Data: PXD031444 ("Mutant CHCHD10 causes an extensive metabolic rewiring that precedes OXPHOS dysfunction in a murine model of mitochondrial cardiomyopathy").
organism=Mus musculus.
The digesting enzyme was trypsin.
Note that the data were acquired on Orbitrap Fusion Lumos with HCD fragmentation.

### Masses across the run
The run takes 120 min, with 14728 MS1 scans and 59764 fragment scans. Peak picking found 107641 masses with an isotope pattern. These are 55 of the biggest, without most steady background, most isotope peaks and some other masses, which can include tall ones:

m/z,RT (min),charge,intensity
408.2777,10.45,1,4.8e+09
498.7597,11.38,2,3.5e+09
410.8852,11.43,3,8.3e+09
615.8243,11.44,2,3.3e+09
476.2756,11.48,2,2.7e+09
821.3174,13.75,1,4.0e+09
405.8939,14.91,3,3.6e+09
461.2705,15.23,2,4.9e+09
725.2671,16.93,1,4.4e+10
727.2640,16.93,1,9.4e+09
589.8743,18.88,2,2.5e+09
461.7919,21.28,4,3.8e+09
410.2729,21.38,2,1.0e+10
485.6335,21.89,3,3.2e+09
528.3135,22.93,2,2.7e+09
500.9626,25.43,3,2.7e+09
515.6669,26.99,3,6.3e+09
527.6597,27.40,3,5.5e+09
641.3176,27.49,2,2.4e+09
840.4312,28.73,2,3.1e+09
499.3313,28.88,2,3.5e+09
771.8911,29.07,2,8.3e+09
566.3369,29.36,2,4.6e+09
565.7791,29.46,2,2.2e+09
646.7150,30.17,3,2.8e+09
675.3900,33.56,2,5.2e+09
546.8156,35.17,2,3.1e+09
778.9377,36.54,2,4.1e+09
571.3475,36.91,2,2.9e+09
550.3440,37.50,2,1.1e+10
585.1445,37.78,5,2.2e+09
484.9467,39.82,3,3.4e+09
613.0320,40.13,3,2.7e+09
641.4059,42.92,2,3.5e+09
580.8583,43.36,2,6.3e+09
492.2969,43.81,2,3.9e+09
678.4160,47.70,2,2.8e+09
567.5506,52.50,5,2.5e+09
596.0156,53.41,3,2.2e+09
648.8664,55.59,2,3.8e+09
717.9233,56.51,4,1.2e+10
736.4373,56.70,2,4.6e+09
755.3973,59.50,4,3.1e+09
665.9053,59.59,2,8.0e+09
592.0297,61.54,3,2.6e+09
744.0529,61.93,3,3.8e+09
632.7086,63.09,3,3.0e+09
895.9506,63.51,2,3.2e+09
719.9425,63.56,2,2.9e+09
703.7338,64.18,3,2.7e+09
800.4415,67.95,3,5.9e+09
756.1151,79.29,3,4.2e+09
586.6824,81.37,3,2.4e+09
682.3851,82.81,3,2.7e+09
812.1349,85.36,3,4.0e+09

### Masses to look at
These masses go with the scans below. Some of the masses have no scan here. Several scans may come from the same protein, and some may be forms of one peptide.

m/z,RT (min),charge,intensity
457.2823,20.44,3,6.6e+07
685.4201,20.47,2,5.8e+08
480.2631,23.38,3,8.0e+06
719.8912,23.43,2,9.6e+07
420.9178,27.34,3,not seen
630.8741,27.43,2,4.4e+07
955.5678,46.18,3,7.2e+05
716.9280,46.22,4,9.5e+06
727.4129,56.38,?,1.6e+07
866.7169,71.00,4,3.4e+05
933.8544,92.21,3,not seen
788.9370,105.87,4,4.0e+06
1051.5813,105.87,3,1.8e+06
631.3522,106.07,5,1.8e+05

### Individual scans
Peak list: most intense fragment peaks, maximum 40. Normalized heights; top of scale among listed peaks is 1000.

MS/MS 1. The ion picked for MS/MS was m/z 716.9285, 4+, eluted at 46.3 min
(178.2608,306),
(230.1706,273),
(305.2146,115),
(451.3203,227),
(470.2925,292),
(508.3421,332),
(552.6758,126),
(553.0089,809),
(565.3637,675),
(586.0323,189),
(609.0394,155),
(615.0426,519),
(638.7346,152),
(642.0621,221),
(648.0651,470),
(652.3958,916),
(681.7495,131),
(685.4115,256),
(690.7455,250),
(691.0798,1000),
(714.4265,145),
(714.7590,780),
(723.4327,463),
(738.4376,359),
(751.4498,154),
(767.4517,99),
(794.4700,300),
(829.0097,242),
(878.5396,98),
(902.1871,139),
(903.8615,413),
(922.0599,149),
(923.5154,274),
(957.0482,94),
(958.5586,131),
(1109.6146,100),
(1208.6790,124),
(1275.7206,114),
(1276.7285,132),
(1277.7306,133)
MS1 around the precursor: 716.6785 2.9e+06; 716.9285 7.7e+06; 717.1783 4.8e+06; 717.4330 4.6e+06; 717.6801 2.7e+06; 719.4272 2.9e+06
Best candidate: [TMTpro]-K[TMTpro]SDGK[TMTpro]IDVSVEAASGGK[TMTpro]
Estimated probability: 0.99
Protein: Dihydrolipoyl dehydrogenase, mitochondrial (Dld, O08749)
Fragment assignments:
(178.2608,306) [n/a],
(230.1706,273) [n/a],
(305.2146,115) [cleaved tag],
(451.3203,227) [y1],
(470.2925,292) [b3 2+],
(508.3421,332) [y2],
(552.6758,126) [n/a],
(553.0089,809) [b7 3+],
(565.3637,675) [y3],
(586.0323,189) [b8 3+],
(609.0394,155) [n/a],
(615.0426,519) [b9 3+],
(638.7346,152) [n/a],
(642.0621,221) [n/a],
(648.0651,470) [b10 3+],
(652.3958,916) [y4],
(681.7495,131) [n/a],
(685.4115,256) [n/a],
(690.7455,250) [n/a],
(691.0798,1000) [b11 3+],
(714.4265,145) [n/a],
(714.7590,780) [b12 3+],
(723.4327,463) [y5],
(738.4376,359) [b13 3+],
(751.4498,154) [n/a],
(767.4517,99) [b14 3+],
(794.4700,300) [y6],
(829.0097,242) [b7 2+],
(878.5396,98) [b8 2+],
(902.1871,139) [n/a],
(903.8615,413) [n/a],
(922.0599,149) [b9 2+],
(923.5154,274) [y7],
(957.0482,94) [n/a],
(958.5586,131) [n/a],
(1109.6146,100) [y9],
(1208.6790,124) [y10],
(1275.7206,114) [n/a],
(1276.7285,132) [n/a],
(1277.7306,133) [n/a]

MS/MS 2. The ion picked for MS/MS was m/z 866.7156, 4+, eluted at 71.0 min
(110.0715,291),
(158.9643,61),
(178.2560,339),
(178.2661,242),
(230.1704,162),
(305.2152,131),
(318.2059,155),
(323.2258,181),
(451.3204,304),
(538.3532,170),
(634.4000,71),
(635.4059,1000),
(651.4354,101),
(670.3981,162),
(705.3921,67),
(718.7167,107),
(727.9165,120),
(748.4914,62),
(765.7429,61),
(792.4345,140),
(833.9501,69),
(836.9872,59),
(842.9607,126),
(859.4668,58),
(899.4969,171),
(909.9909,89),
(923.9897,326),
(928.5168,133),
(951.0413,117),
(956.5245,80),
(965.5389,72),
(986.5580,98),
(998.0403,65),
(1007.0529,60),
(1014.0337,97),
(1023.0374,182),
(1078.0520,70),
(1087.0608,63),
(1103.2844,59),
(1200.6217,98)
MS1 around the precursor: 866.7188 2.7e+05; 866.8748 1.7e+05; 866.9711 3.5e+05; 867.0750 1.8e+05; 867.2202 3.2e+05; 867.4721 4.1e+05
Best candidate: [TMTpro]-TVC[Carbamidomethyl]IEK[TMTpro]N[Deamidated]ETLGGTC[Carbamidomethyl]LNVGC[Carbamidomethyl]IPSK[TMTpro]
Estimated probability: 0.98
Protein: Dihydrolipoyl dehydrogenase, mitochondrial (Dld, O08749)
Fragment assignments:
(110.0715,291) [n/a],
(158.9643,61) [n/a],
(178.2560,339) [n/a],
(178.2661,242) [n/a],
(230.1704,162) [n/a],
(305.2152,131) [cleaved tag],
(318.2059,155) [y3 2+],
(323.2258,181) [n/a],
(451.3204,304) [y1],
(538.3532,170) [y2],
(634.4000,71) [n/a],
(635.4059,1000) [y3],
(651.4354,101) [n/a],
(670.3981,162) [b6 2+],
(705.3921,67) [n/a],
(718.7167,107) [n/a],
(727.9165,120) [b7 2+],
(748.4914,62) [y4],
(765.7429,61) [n/a],
(792.4345,140) [b8 2+],
(833.9501,69) [b9-H2O 2+],
(836.9872,59) [n/a],
(842.9607,126) [b9 2+],
(859.4668,58) [n/a],
(899.4969,171) [b10 2+],
(909.9909,89) [n/a],
(923.9897,326) [n/a],
(928.5168,133) [n/a],
(951.0413,117) [n/a],
(956.5245,80) [b12 2+],
(965.5389,72) [y6],
(986.5580,98) [n/a],
(998.0403,65) [b13-H2O 2+],
(1007.0529,60) [b13 2+],
(1014.0337,97) [n/a],
(1023.0374,182) [n/a],
(1078.0520,70) [b14-H2O 2+],
(1087.0608,63) [b14 2+],
(1103.2844,59) [n/a],
(1200.6217,98) [b16 2+]

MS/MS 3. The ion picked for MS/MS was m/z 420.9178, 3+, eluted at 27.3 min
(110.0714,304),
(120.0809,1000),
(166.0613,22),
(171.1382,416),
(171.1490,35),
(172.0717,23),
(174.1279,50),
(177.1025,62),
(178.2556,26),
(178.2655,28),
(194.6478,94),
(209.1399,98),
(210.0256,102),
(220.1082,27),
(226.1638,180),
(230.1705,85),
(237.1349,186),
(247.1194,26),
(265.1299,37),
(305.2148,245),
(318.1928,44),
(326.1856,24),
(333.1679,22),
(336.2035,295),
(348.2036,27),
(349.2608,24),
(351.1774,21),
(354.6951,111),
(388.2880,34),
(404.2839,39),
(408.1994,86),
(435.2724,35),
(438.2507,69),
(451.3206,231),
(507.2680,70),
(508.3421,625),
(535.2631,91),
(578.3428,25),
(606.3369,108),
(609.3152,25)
Best candidate: VVHVNGFGK[TMTpro]
Estimated probability: 0.95
Protein: Dihydrolipoyl dehydrogenase, mitochondrial (Dld, O08749)
Fragment assignments:
(110.0714,304) [imm H],
(120.0809,1000) [imm F],
(166.0613,22) [n/a],
(171.1382,416) [n/a],
(171.1490,35) [a2],
(172.0717,23) [internal-NG],
(174.1279,50) [n/a],
(177.1025,62) [n/a],
(178.2556,26) [n/a],
(178.2655,28) [n/a],
(194.6478,94) [n/a],
(209.1399,98) [internal-VH-CO],
(210.0256,102) [n/a],
(220.1082,27) [n/a],
(226.1638,180) [y1 2+],
(230.1705,85) [n/a],
(237.1349,186) [internal-VH],
(247.1194,26) [n/a],
(265.1299,37) [n/a],
(305.2148,245) [cleaved tag],
(318.1928,44) [b3-H2O],
(326.1856,24) [n/a],
(333.1679,22) [n/a],
(336.2035,295) [b3],
(348.2036,27) [y4-NH3 2+],
(349.2608,24) [n/a],
(351.1774,21) [internal-HVN],
(354.6951,111) [n/a],
(388.2880,34) [n/a],
(404.2839,39) [n/a],
(408.1994,86) [internal-HVNG],
(435.2724,35) [b4],
(438.2507,69) [n/a],
(451.3206,231) [y1],
(507.2680,70) [n/a],
(508.3421,625) [y2],
(535.2631,91) [n/a],
(578.3428,25) [a6],
(606.3369,108) [b6],
(609.3152,25) [n/a]

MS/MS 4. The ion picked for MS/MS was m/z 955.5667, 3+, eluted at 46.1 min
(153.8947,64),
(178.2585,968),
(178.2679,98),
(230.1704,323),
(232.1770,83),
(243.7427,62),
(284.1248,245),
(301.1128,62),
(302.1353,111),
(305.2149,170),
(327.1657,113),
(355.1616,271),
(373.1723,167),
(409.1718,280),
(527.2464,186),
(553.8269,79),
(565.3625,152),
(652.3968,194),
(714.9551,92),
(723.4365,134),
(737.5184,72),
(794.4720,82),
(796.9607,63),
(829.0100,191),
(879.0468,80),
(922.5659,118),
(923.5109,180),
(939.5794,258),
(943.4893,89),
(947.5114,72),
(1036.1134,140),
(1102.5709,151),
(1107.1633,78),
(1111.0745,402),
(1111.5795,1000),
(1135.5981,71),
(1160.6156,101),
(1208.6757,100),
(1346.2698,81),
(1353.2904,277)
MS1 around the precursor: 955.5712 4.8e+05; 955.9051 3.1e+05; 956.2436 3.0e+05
The same neutral mass as scan 1, at another charge and at about the same time. Shared peaks include that scan's b7 2+, y3, y4, y5, y6, y7 and y10.
Best candidate: [TMTpro]-K[TMTpro]SDGK[TMTpro]IDVSVEAASGGK[TMTpro]
Estimated probability: 0.99
Protein: Dihydrolipoyl dehydrogenase, mitochondrial (Dld, O08749)
Fragment assignments:
(153.8947,64) [n/a],
(178.2585,968) [n/a],
(178.2679,98) [n/a],
(230.1704,323) [n/a],
(232.1770,83) [n/a],
(243.7427,62) [n/a],
(284.1248,245) [internal-DVS-H2O],
(301.1128,62) [n/a],
(302.1353,111) [internal-DVS],
(305.2149,170) [cleaved tag],
(327.1657,113) [n/a],
(355.1616,271) [n/a],
(373.1723,167) [n/a],
(409.1718,280) [n/a],
(527.2464,186) [n/a],
(553.8269,79) [n/a],
(565.3625,152) [y3],
(652.3968,194) [y4],
(714.9551,92) [b5 2+],
(723.4365,134) [y5],
(737.5184,72) [b1],
(794.4720,82) [y6],
(796.9607,63) [n/a],
(829.0100,191) [b7 2+],
(879.0468,80) [n/a],
(922.5659,118) [b3-NH3],
(923.5109,180) [y7],
(939.5794,258) [b3],
(943.4893,89) [n/a],
(947.5114,72) [n/a],
(1036.1134,140) [b11 2+],
(1102.5709,151) [n/a],
(1107.1633,78) [b13 2+],
(1111.0745,402) [n/a],
(1111.5795,1000) [n/a],
(1135.5981,71) [n/a],
(1160.6156,101) [n/a],
(1208.6757,100) [y10],
(1346.2698,81) [n/a],
(1353.2904,277) [n/a]

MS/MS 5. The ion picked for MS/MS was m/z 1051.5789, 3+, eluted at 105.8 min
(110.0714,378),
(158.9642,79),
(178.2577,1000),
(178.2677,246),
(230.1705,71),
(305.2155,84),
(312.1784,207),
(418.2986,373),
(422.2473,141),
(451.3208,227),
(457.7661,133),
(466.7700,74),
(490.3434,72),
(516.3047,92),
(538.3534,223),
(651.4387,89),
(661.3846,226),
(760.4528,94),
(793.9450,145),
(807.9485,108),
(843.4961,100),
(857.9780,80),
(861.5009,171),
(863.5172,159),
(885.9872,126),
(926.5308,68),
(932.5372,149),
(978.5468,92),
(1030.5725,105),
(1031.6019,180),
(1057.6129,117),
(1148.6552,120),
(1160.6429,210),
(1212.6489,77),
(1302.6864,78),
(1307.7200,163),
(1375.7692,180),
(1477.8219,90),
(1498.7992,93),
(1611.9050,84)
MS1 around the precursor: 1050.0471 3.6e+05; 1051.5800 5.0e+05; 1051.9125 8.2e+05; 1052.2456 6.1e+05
Best candidate: [TMTpro]-LGADVTAVEFLGHVGGIGIDM[Oxidation]EISK[TMTpro]
Estimated probability: 0.99
Protein: Dihydrolipoyl dehydrogenase, mitochondrial (Dld, O08749)
Fragment assignments:
(110.0714,378) [imm H],
(158.9642,79) [n/a],
(178.2577,1000) [n/a],
(178.2677,246) [n/a],
(230.1705,71) [n/a],
(305.2155,84) [cleaved tag],
(312.1784,207) [n/a],
(418.2986,373) [b1],
(422.2473,141) [n/a],
(451.3208,227) [y1],
(457.7661,133) [n/a],
(466.7700,74) [n/a],
(490.3434,72) [n/a],
(516.3047,92) [n/a],
(538.3534,223) [y2],
(651.4387,89) [y3],
(661.3846,226) [b4],
(760.4528,94) [b5],
(793.9450,145) [n/a],
(807.9485,108) [b13 2+],
(843.4961,100) [b6-H2O],
(857.9780,80) [n/a],
(861.5009,171) [b6],
(863.5172,159) [y5-CH4SO],
(885.9872,126) [b15 2+],
(926.5308,68) [n/a],
(932.5372,149) [b7],
(978.5468,92) [y6-CH4SO],
(1030.5725,105) [n/a],
(1031.6019,180) [b8],
(1057.6129,117) [n/a],
(1148.6552,120) [y8-CH4SO],
(1160.6429,210) [b9],
(1212.6489,77) [y8],
(1302.6864,78) [n/a],
(1307.7200,163) [b10],
(1375.7692,180) [y11-CH4SO],
(1477.8219,90) [b12],
(1498.7992,93) [n/a],
(1611.9050,84) [y13-CH4SO]

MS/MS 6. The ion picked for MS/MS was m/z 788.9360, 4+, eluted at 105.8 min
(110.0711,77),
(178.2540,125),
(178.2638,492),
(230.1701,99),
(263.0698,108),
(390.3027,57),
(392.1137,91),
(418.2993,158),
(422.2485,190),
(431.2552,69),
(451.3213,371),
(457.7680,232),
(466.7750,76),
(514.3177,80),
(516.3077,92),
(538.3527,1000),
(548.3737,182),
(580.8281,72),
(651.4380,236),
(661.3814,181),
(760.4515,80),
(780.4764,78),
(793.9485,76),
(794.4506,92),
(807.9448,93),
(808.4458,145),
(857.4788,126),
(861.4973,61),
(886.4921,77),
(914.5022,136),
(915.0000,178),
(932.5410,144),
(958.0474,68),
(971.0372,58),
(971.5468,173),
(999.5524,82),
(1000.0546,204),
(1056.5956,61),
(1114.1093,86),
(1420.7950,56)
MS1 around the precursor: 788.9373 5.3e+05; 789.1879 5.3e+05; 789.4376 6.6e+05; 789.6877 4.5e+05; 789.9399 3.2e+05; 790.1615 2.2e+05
Same neutral mass as scan 5, in a different charge state and at about the same time. The peaks in common include scan 5's b4, b5, b6, b7, b13 2+, y1, y2 and y3.
Best candidate: [TMTpro]-LGADVTAVEFLGHVGGIGIDM[Oxidation]EISK[TMTpro]
Estimated probability: 0.99
Protein: Dihydrolipoyl dehydrogenase, mitochondrial (Dld, O08749)
Fragment assignments:
(110.0711,77) [imm H],
(178.2540,125) [n/a],
(178.2638,492) [n/a],
(230.1701,99) [n/a],
(263.0698,108) [internal-DM[Oxidation]],
(390.3027,57) [a1],
(392.1137,91) [internal-DM[Oxidation]E],
(418.2993,158) [b1],
(422.2485,190) [n/a],
(431.2552,69) [n/a],
(451.3213,371) [y1],
(457.7680,232) [n/a],
(466.7750,76) [n/a],
(514.3177,80) [n/a],
(516.3077,92) [n/a],
(538.3527,1000) [y2],
(548.3737,182) [n/a],
(580.8281,72) [n/a],
(651.4380,236) [y3],
(661.3814,181) [b4],
(760.4515,80) [b5],
(780.4764,78) [y4],
(793.9485,76) [n/a],
(794.4506,92) [n/a],
(807.9448,93) [b13 2+],
(808.4458,145) [b13 2+ isotope],
(857.4788,126) [b14 2+],
(861.4973,61) [b6],
(886.4921,77) [n/a],
(914.5022,136) [b16 2+],
(915.0000,178) [y15-NH3 2+],
(932.5410,144) [b7],
(958.0474,68) [n/a],
(971.0372,58) [b17 2+],
(971.5468,173) [n/a],
(999.5524,82) [b18 2+],
(1000.0546,204) [n/a],
(1056.5956,61) [n/a],
(1114.1093,86) [n/a],
(1420.7950,56) [b11]

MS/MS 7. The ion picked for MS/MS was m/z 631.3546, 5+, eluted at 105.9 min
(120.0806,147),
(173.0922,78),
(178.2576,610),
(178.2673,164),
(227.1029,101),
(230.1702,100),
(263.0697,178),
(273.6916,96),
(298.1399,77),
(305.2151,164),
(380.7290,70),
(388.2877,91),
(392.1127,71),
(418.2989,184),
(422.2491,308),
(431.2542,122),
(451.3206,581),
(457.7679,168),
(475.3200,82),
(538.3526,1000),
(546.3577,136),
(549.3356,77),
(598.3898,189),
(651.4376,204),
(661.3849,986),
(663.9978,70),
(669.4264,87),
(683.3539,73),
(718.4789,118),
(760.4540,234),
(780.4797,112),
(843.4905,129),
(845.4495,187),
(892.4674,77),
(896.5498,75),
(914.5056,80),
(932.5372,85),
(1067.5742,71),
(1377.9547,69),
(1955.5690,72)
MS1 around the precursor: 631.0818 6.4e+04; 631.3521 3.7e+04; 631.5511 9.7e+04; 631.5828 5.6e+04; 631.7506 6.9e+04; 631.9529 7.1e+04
The same neutral mass as scan 6, at another charge and at about the same time. The peaks in common include that scan's b4, b5, b7, b16 2+, y1, y2, y3 and y4.
Best candidate: [TMTpro]-LGADVTAVEFLGHVGGIGIDM[Oxidation]EISK[TMTpro]
Estimated probability: 0.90
Protein: Dihydrolipoyl dehydrogenase, mitochondrial (Dld, O08749)
Fragment assignments:
(120.0806,147) [imm F],
(173.0922,78) [internal-TA],
(178.2576,610) [n/a],
(178.2673,164) [n/a],
(227.1029,101) [n/a],
(230.1702,100) [n/a],
(263.0697,178) [internal-DM[Oxidation]],
(273.6916,96) [n/a],
(298.1399,77) [n/a],
(305.2151,164) [cleaved tag],
(380.7290,70) [n/a],
(388.2877,91) [n/a],
(392.1127,71) [internal-DM[Oxidation]E],
(418.2989,184) [b1],
(422.2491,308) [n/a],
(431.2542,122) [n/a],
(451.3206,581) [y1],
(457.7679,168) [n/a],
(475.3200,82) [b2],
(538.3526,1000) [y2],
(546.3577,136) [b3],
(549.3356,77) [n/a],
(598.3898,189) [n/a],
(651.4376,204) [y3],
(661.3849,986) [b4],
(663.9978,70) [n/a],
(669.4264,87) [n/a],
(683.3539,73) [n/a],
(718.4789,118) [n/a],
(760.4540,234) [b5],
(780.4797,112) [y4],
(843.4905,129) [b6-H2O],
(845.4495,187) [n/a],
(892.4674,77) [n/a],
(896.5498,75) [n/a],
(914.5056,80) [b16 2+],
(932.5372,85) [b7],
(1067.5742,71) [n/a],
(1377.9547,69) [n/a],
(1955.5690,72) [n/a]

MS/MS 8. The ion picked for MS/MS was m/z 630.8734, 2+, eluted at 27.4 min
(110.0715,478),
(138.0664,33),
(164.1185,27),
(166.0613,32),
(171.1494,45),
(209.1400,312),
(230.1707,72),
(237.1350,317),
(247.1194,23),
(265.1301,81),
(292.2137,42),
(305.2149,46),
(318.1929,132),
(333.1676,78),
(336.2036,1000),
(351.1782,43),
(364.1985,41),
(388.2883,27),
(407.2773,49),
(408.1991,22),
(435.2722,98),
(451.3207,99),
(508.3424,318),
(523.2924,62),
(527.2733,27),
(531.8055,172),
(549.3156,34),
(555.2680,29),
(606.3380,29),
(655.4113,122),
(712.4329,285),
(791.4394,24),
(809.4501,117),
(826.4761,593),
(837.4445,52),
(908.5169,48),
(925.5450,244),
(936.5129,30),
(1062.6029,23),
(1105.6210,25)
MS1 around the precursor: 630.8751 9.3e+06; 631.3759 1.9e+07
The same neutral mass as scan 3, in a different charge state and at about the same time. Shared peaks include that scan's b3, b4, b6, y1 and y2.
Best candidate: VVHVNGFGK[TMTpro]
Estimated probability: 0.99
Protein: Dihydrolipoyl dehydrogenase, mitochondrial (Dld, O08749)
Fragment assignments:
(110.0715,478) [imm H],
(138.0664,33) [n/a],
(164.1185,27) [n/a],
(166.0613,32) [n/a],
(171.1494,45) [a2],
(209.1400,312) [internal-VH-CO],
(230.1707,72) [n/a],
(237.1350,317) [internal-VH],
(247.1194,23) [n/a],
(265.1301,81) [n/a],
(292.2137,42) [n/a],
(305.2149,46) [cleaved tag],
(318.1929,132) [b3-H2O],
(333.1676,78) [n/a],
(336.2036,1000) [b3],
(351.1782,43) [internal-HVN],
(364.1985,41) [n/a],
(388.2883,27) [n/a],
(407.2773,49) [a4],
(408.1991,22) [internal-HVNG],
(435.2722,98) [b4],
(451.3207,99) [y1],
(508.3424,318) [y2],
(523.2924,62) [y7-NH3 2+],
(527.2733,27) [n/a],
(531.8055,172) [y7 2+],
(549.3156,34) [b5],
(555.2680,29) [n/a],
(606.3380,29) [b6],
(655.4113,122) [y3],
(712.4329,285) [y4],
(791.4394,24) [n/a],
(809.4501,117) [y5-NH3],
(826.4761,593) [y5],
(837.4445,52) [n/a],
(908.5169,48) [y6-NH3],
(925.5450,244) [y6],
(936.5129,30) [n/a],
(1062.6029,23) [y7],
(1105.6210,25) [n/a]

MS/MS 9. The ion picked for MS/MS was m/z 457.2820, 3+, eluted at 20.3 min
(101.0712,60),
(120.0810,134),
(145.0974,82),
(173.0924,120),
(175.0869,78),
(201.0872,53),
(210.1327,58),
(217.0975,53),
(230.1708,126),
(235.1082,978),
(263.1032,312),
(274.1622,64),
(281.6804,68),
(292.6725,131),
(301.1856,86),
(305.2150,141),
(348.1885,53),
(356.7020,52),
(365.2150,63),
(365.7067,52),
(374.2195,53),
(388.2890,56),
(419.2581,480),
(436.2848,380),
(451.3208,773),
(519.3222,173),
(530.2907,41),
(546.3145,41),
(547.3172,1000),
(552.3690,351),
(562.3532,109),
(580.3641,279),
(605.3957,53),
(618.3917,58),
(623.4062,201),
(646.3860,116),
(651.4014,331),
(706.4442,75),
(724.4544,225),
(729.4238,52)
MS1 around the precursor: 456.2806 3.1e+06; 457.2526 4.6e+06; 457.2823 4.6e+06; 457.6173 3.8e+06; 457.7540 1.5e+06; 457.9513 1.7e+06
Best candidate: [TMTpro]-NQVTATK[TMTpro]
Estimated probability: 0.99
Protein: Dihydrolipoyl dehydrogenase, mitochondrial (Dld, O08749)
Fragment assignments:
(101.0712,60) [imm Q],
(120.0810,134) [n/a],
(145.0974,82) [internal-TA-CO],
(173.0924,120) [internal-TA],
(175.0869,78) [n/a],
(201.0872,53) [n/a],
(210.1327,58) [n/a],
(217.0975,53) [n/a],
(230.1708,126) [n/a],
(235.1082,978) [n/a],
(263.1032,312) [n/a],
(274.1622,64) [n/a],
(281.6804,68) [n/a],
(292.6725,131) [n/a],
(301.1856,86) [n/a],
(305.2150,141) [cleaved tag],
(348.1885,53) [n/a],
(356.7020,52) [n/a],
(365.2150,63) [n/a],
(365.7067,52) [n/a],
(374.2195,53) [n/a],
(388.2890,56) [n/a],
(419.2581,480) [b1],
(436.2848,380) [n/a],
(451.3208,773) [y1],
(519.3222,173) [a2],
(530.2907,41) [b2-NH3],
(546.3145,41) [n/a],
(547.3172,1000) [b2],
(552.3690,351) [y2],
(562.3532,109) [n/a],
(580.3641,279) [n/a],
(605.3957,53) [y3-H2O],
(618.3917,58) [a3],
(623.4062,201) [y3],
(646.3860,116) [b3],
(651.4014,331) [n/a],
(706.4442,75) [y4-H2O],
(724.4544,225) [y4],
(729.4238,52) [b4-H2O]

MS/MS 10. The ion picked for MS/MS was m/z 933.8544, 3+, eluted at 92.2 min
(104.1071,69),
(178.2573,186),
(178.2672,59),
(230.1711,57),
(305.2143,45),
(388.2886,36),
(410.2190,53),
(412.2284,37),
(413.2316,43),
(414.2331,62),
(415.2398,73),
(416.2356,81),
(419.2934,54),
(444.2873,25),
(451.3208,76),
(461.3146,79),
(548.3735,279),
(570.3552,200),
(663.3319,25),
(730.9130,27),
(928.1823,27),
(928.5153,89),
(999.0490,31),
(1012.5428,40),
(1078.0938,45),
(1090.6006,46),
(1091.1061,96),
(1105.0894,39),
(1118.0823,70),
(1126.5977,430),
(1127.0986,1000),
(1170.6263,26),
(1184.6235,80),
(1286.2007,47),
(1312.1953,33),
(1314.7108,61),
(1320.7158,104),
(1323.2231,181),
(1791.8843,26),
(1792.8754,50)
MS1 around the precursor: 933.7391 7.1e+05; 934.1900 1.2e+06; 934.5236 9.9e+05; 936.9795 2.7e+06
Best candidate: [TMTpro]-RPFTQNLGLEELGIELDPK[TMTpro] with a sodium ion in place of a proton (+21.982 Da) (unlocalised)
Estimated probability: 0.40
Could also be: none of these, 0.60
Protein: Dihydrolipoyl dehydrogenase, mitochondrial (Dld, O08749), if the peptide is right
Fragment assignments:
(104.1071,69) [n/a],
(178.2573,186) [n/a],
(178.2672,59) [n/a],
(230.1711,57) [n/a],
(305.2143,45) [cleaved tag],
(388.2886,36) [n/a],
(410.2190,53) [n/a],
(412.2284,37) [n/a],
(413.2316,43) [n/a],
(414.2331,62) [n/a],
(415.2398,73) [n/a],
(416.2356,81) [n/a],
(419.2934,54) [n/a],
(444.2873,25) [n/a],
(451.3208,76) [y1],
(461.3146,79) [b1],
(548.3735,279) [y2],
(570.3552,200) [n/a],
(663.3319,25) [n/a],
(730.9130,27) [b10 2+],
(928.1823,27) [prec-NH3 3+],
(928.5153,89) [b14-NH3 2+],
(999.0490,31) [n/a],
(1012.5428,40) [b15 2+],
(1078.0938,45) [n/a],
(1090.6006,46) [n/a],
(1091.1061,96) [n/a],
(1105.0894,39) [n/a],
(1118.0823,70) [b17-NH3 2+],
(1126.5977,430) [b17 2+],
(1127.0986,1000) [b17 2+ isotope],
(1170.6263,26) [n/a],
(1184.6235,80) [n/a],
(1286.2007,47) [n/a],
(1312.1953,33) [n/a],
(1314.7108,61) [n/a],
(1320.7158,104) [n/a],
(1323.2231,181) [n/a],
(1791.8843,26) [n/a],
(1792.8754,50) [n/a]

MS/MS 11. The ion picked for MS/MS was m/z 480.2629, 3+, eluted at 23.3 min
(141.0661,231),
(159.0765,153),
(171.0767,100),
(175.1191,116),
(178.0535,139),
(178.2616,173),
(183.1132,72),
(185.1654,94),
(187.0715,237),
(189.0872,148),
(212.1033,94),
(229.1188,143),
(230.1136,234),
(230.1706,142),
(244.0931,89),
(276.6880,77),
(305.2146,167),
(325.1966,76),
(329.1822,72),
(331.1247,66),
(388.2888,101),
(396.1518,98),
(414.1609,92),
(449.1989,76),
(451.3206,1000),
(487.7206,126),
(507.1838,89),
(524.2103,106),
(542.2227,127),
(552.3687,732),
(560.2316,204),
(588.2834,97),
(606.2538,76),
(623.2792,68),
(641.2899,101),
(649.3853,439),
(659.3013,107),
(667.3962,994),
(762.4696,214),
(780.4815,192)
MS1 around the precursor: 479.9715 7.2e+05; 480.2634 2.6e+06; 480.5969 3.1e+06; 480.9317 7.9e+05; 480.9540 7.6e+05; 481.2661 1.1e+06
Best candidate: ADGSTQVIDTK[TMTpro]
Estimated probability: 0.99
Protein: Dihydrolipoyl dehydrogenase, mitochondrial (Dld, O08749)
Fragment assignments:
(141.0661,231) [n/a],
(159.0765,153) [a2],
(171.0767,100) [internal-ST-H2O],
(175.1191,116) [n/a],
(178.0535,139) [n/a],
(178.2616,173) [n/a],
(183.1132,72) [n/a],
(185.1654,94) [n/a],
(187.0715,237) [b2],
(189.0872,148) [internal-ST],
(212.1033,94) [internal-TQ-H2O],
(229.1188,143) [internal-ID],
(230.1136,234) [internal-TQ],
(230.1706,142) [n/a],
(244.0931,89) [b3],
(276.6880,77) [y2 2+],
(305.2146,167) [cleaved tag],
(325.1966,76) [y3-H2O 2+],
(329.1822,72) [internal-TQV],
(331.1247,66) [b4],
(388.2888,101) [n/a],
(396.1518,98) [n/a],
(414.1609,92) [b5-H2O],
(449.1989,76) [n/a],
(451.3206,1000) [y1],
(487.7206,126) [n/a],
(507.1838,89) [n/a],
(524.2103,106) [n/a],
(542.2227,127) [b6-H2O],
(552.3687,732) [y2],
(560.2316,204) [b6],
(588.2834,97) [n/a],
(606.2538,76) [n/a],
(623.2792,68) [n/a],
(641.2899,101) [b7-H2O],
(649.3853,439) [y3-H2O],
(659.3013,107) [b7],
(667.3962,994) [y3],
(762.4696,214) [y4-H2O],
(780.4815,192) [y4]

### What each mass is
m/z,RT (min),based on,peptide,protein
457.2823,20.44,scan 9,[TMTpro]-NQVTATK[TMTpro],Dld
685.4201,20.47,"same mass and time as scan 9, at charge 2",[TMTpro]-NQVTATK[TMTpro],Dld
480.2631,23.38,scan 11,ADGSTQVIDTK[TMTpro],Dld
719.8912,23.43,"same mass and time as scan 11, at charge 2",ADGSTQVIDTK[TMTpro],Dld
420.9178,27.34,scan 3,VVHVNGFGK[TMTpro],Dld
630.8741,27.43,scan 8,VVHVNGFGK[TMTpro],Dld
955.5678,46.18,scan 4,[TMTpro]-K[TMTpro]SDGK[TMTpro]IDVSVEAASGGK[TMTpro],Dld
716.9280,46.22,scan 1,[TMTpro]-K[TMTpro]SDGK[TMTpro]IDVSVEAASGGK[TMTpro],Dld
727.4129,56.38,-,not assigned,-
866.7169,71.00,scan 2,[TMTpro]-TVC[Carbamidomethyl]IEK[TMTpro]N[Deamidated]ETLGGTC[Carbamidomethyl]LNVGC[Carbamidomethyl]IPSK[TMTpro],Dld
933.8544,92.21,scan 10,"[TMTpro]-RPFTQNLGLEELGIELDPK[TMTpro] and a sodium ion in place of a proton (+21.982 Da), position not fixed by the fragments (only a guess)","Dld, if the peptide is right"
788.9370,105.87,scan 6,[TMTpro]-LGADVTAVEFLGHVGGIGIDM[Oxidation]EISK[TMTpro],Dld
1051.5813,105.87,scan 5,[TMTpro]-LGADVTAVEFLGHVGGIGIDM[Oxidation]EISK[TMTpro],Dld
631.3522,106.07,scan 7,[TMTpro]-LGADVTAVEFLGHVGGIGIDM[Oxidation]EISK[TMTpro],Dld

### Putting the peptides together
- Scans 1, 2, 3, 4, 5, 6, 7, 8, 9 and 11: 6 peptides of Dihydrolipoyl dehydrogenase, mitochondrial (Dld, O08749). These scans cover residues 67-89, 147-155, 160-177, 235-259 and 284-300 of its 509 residues. Scan 10 may belong here too.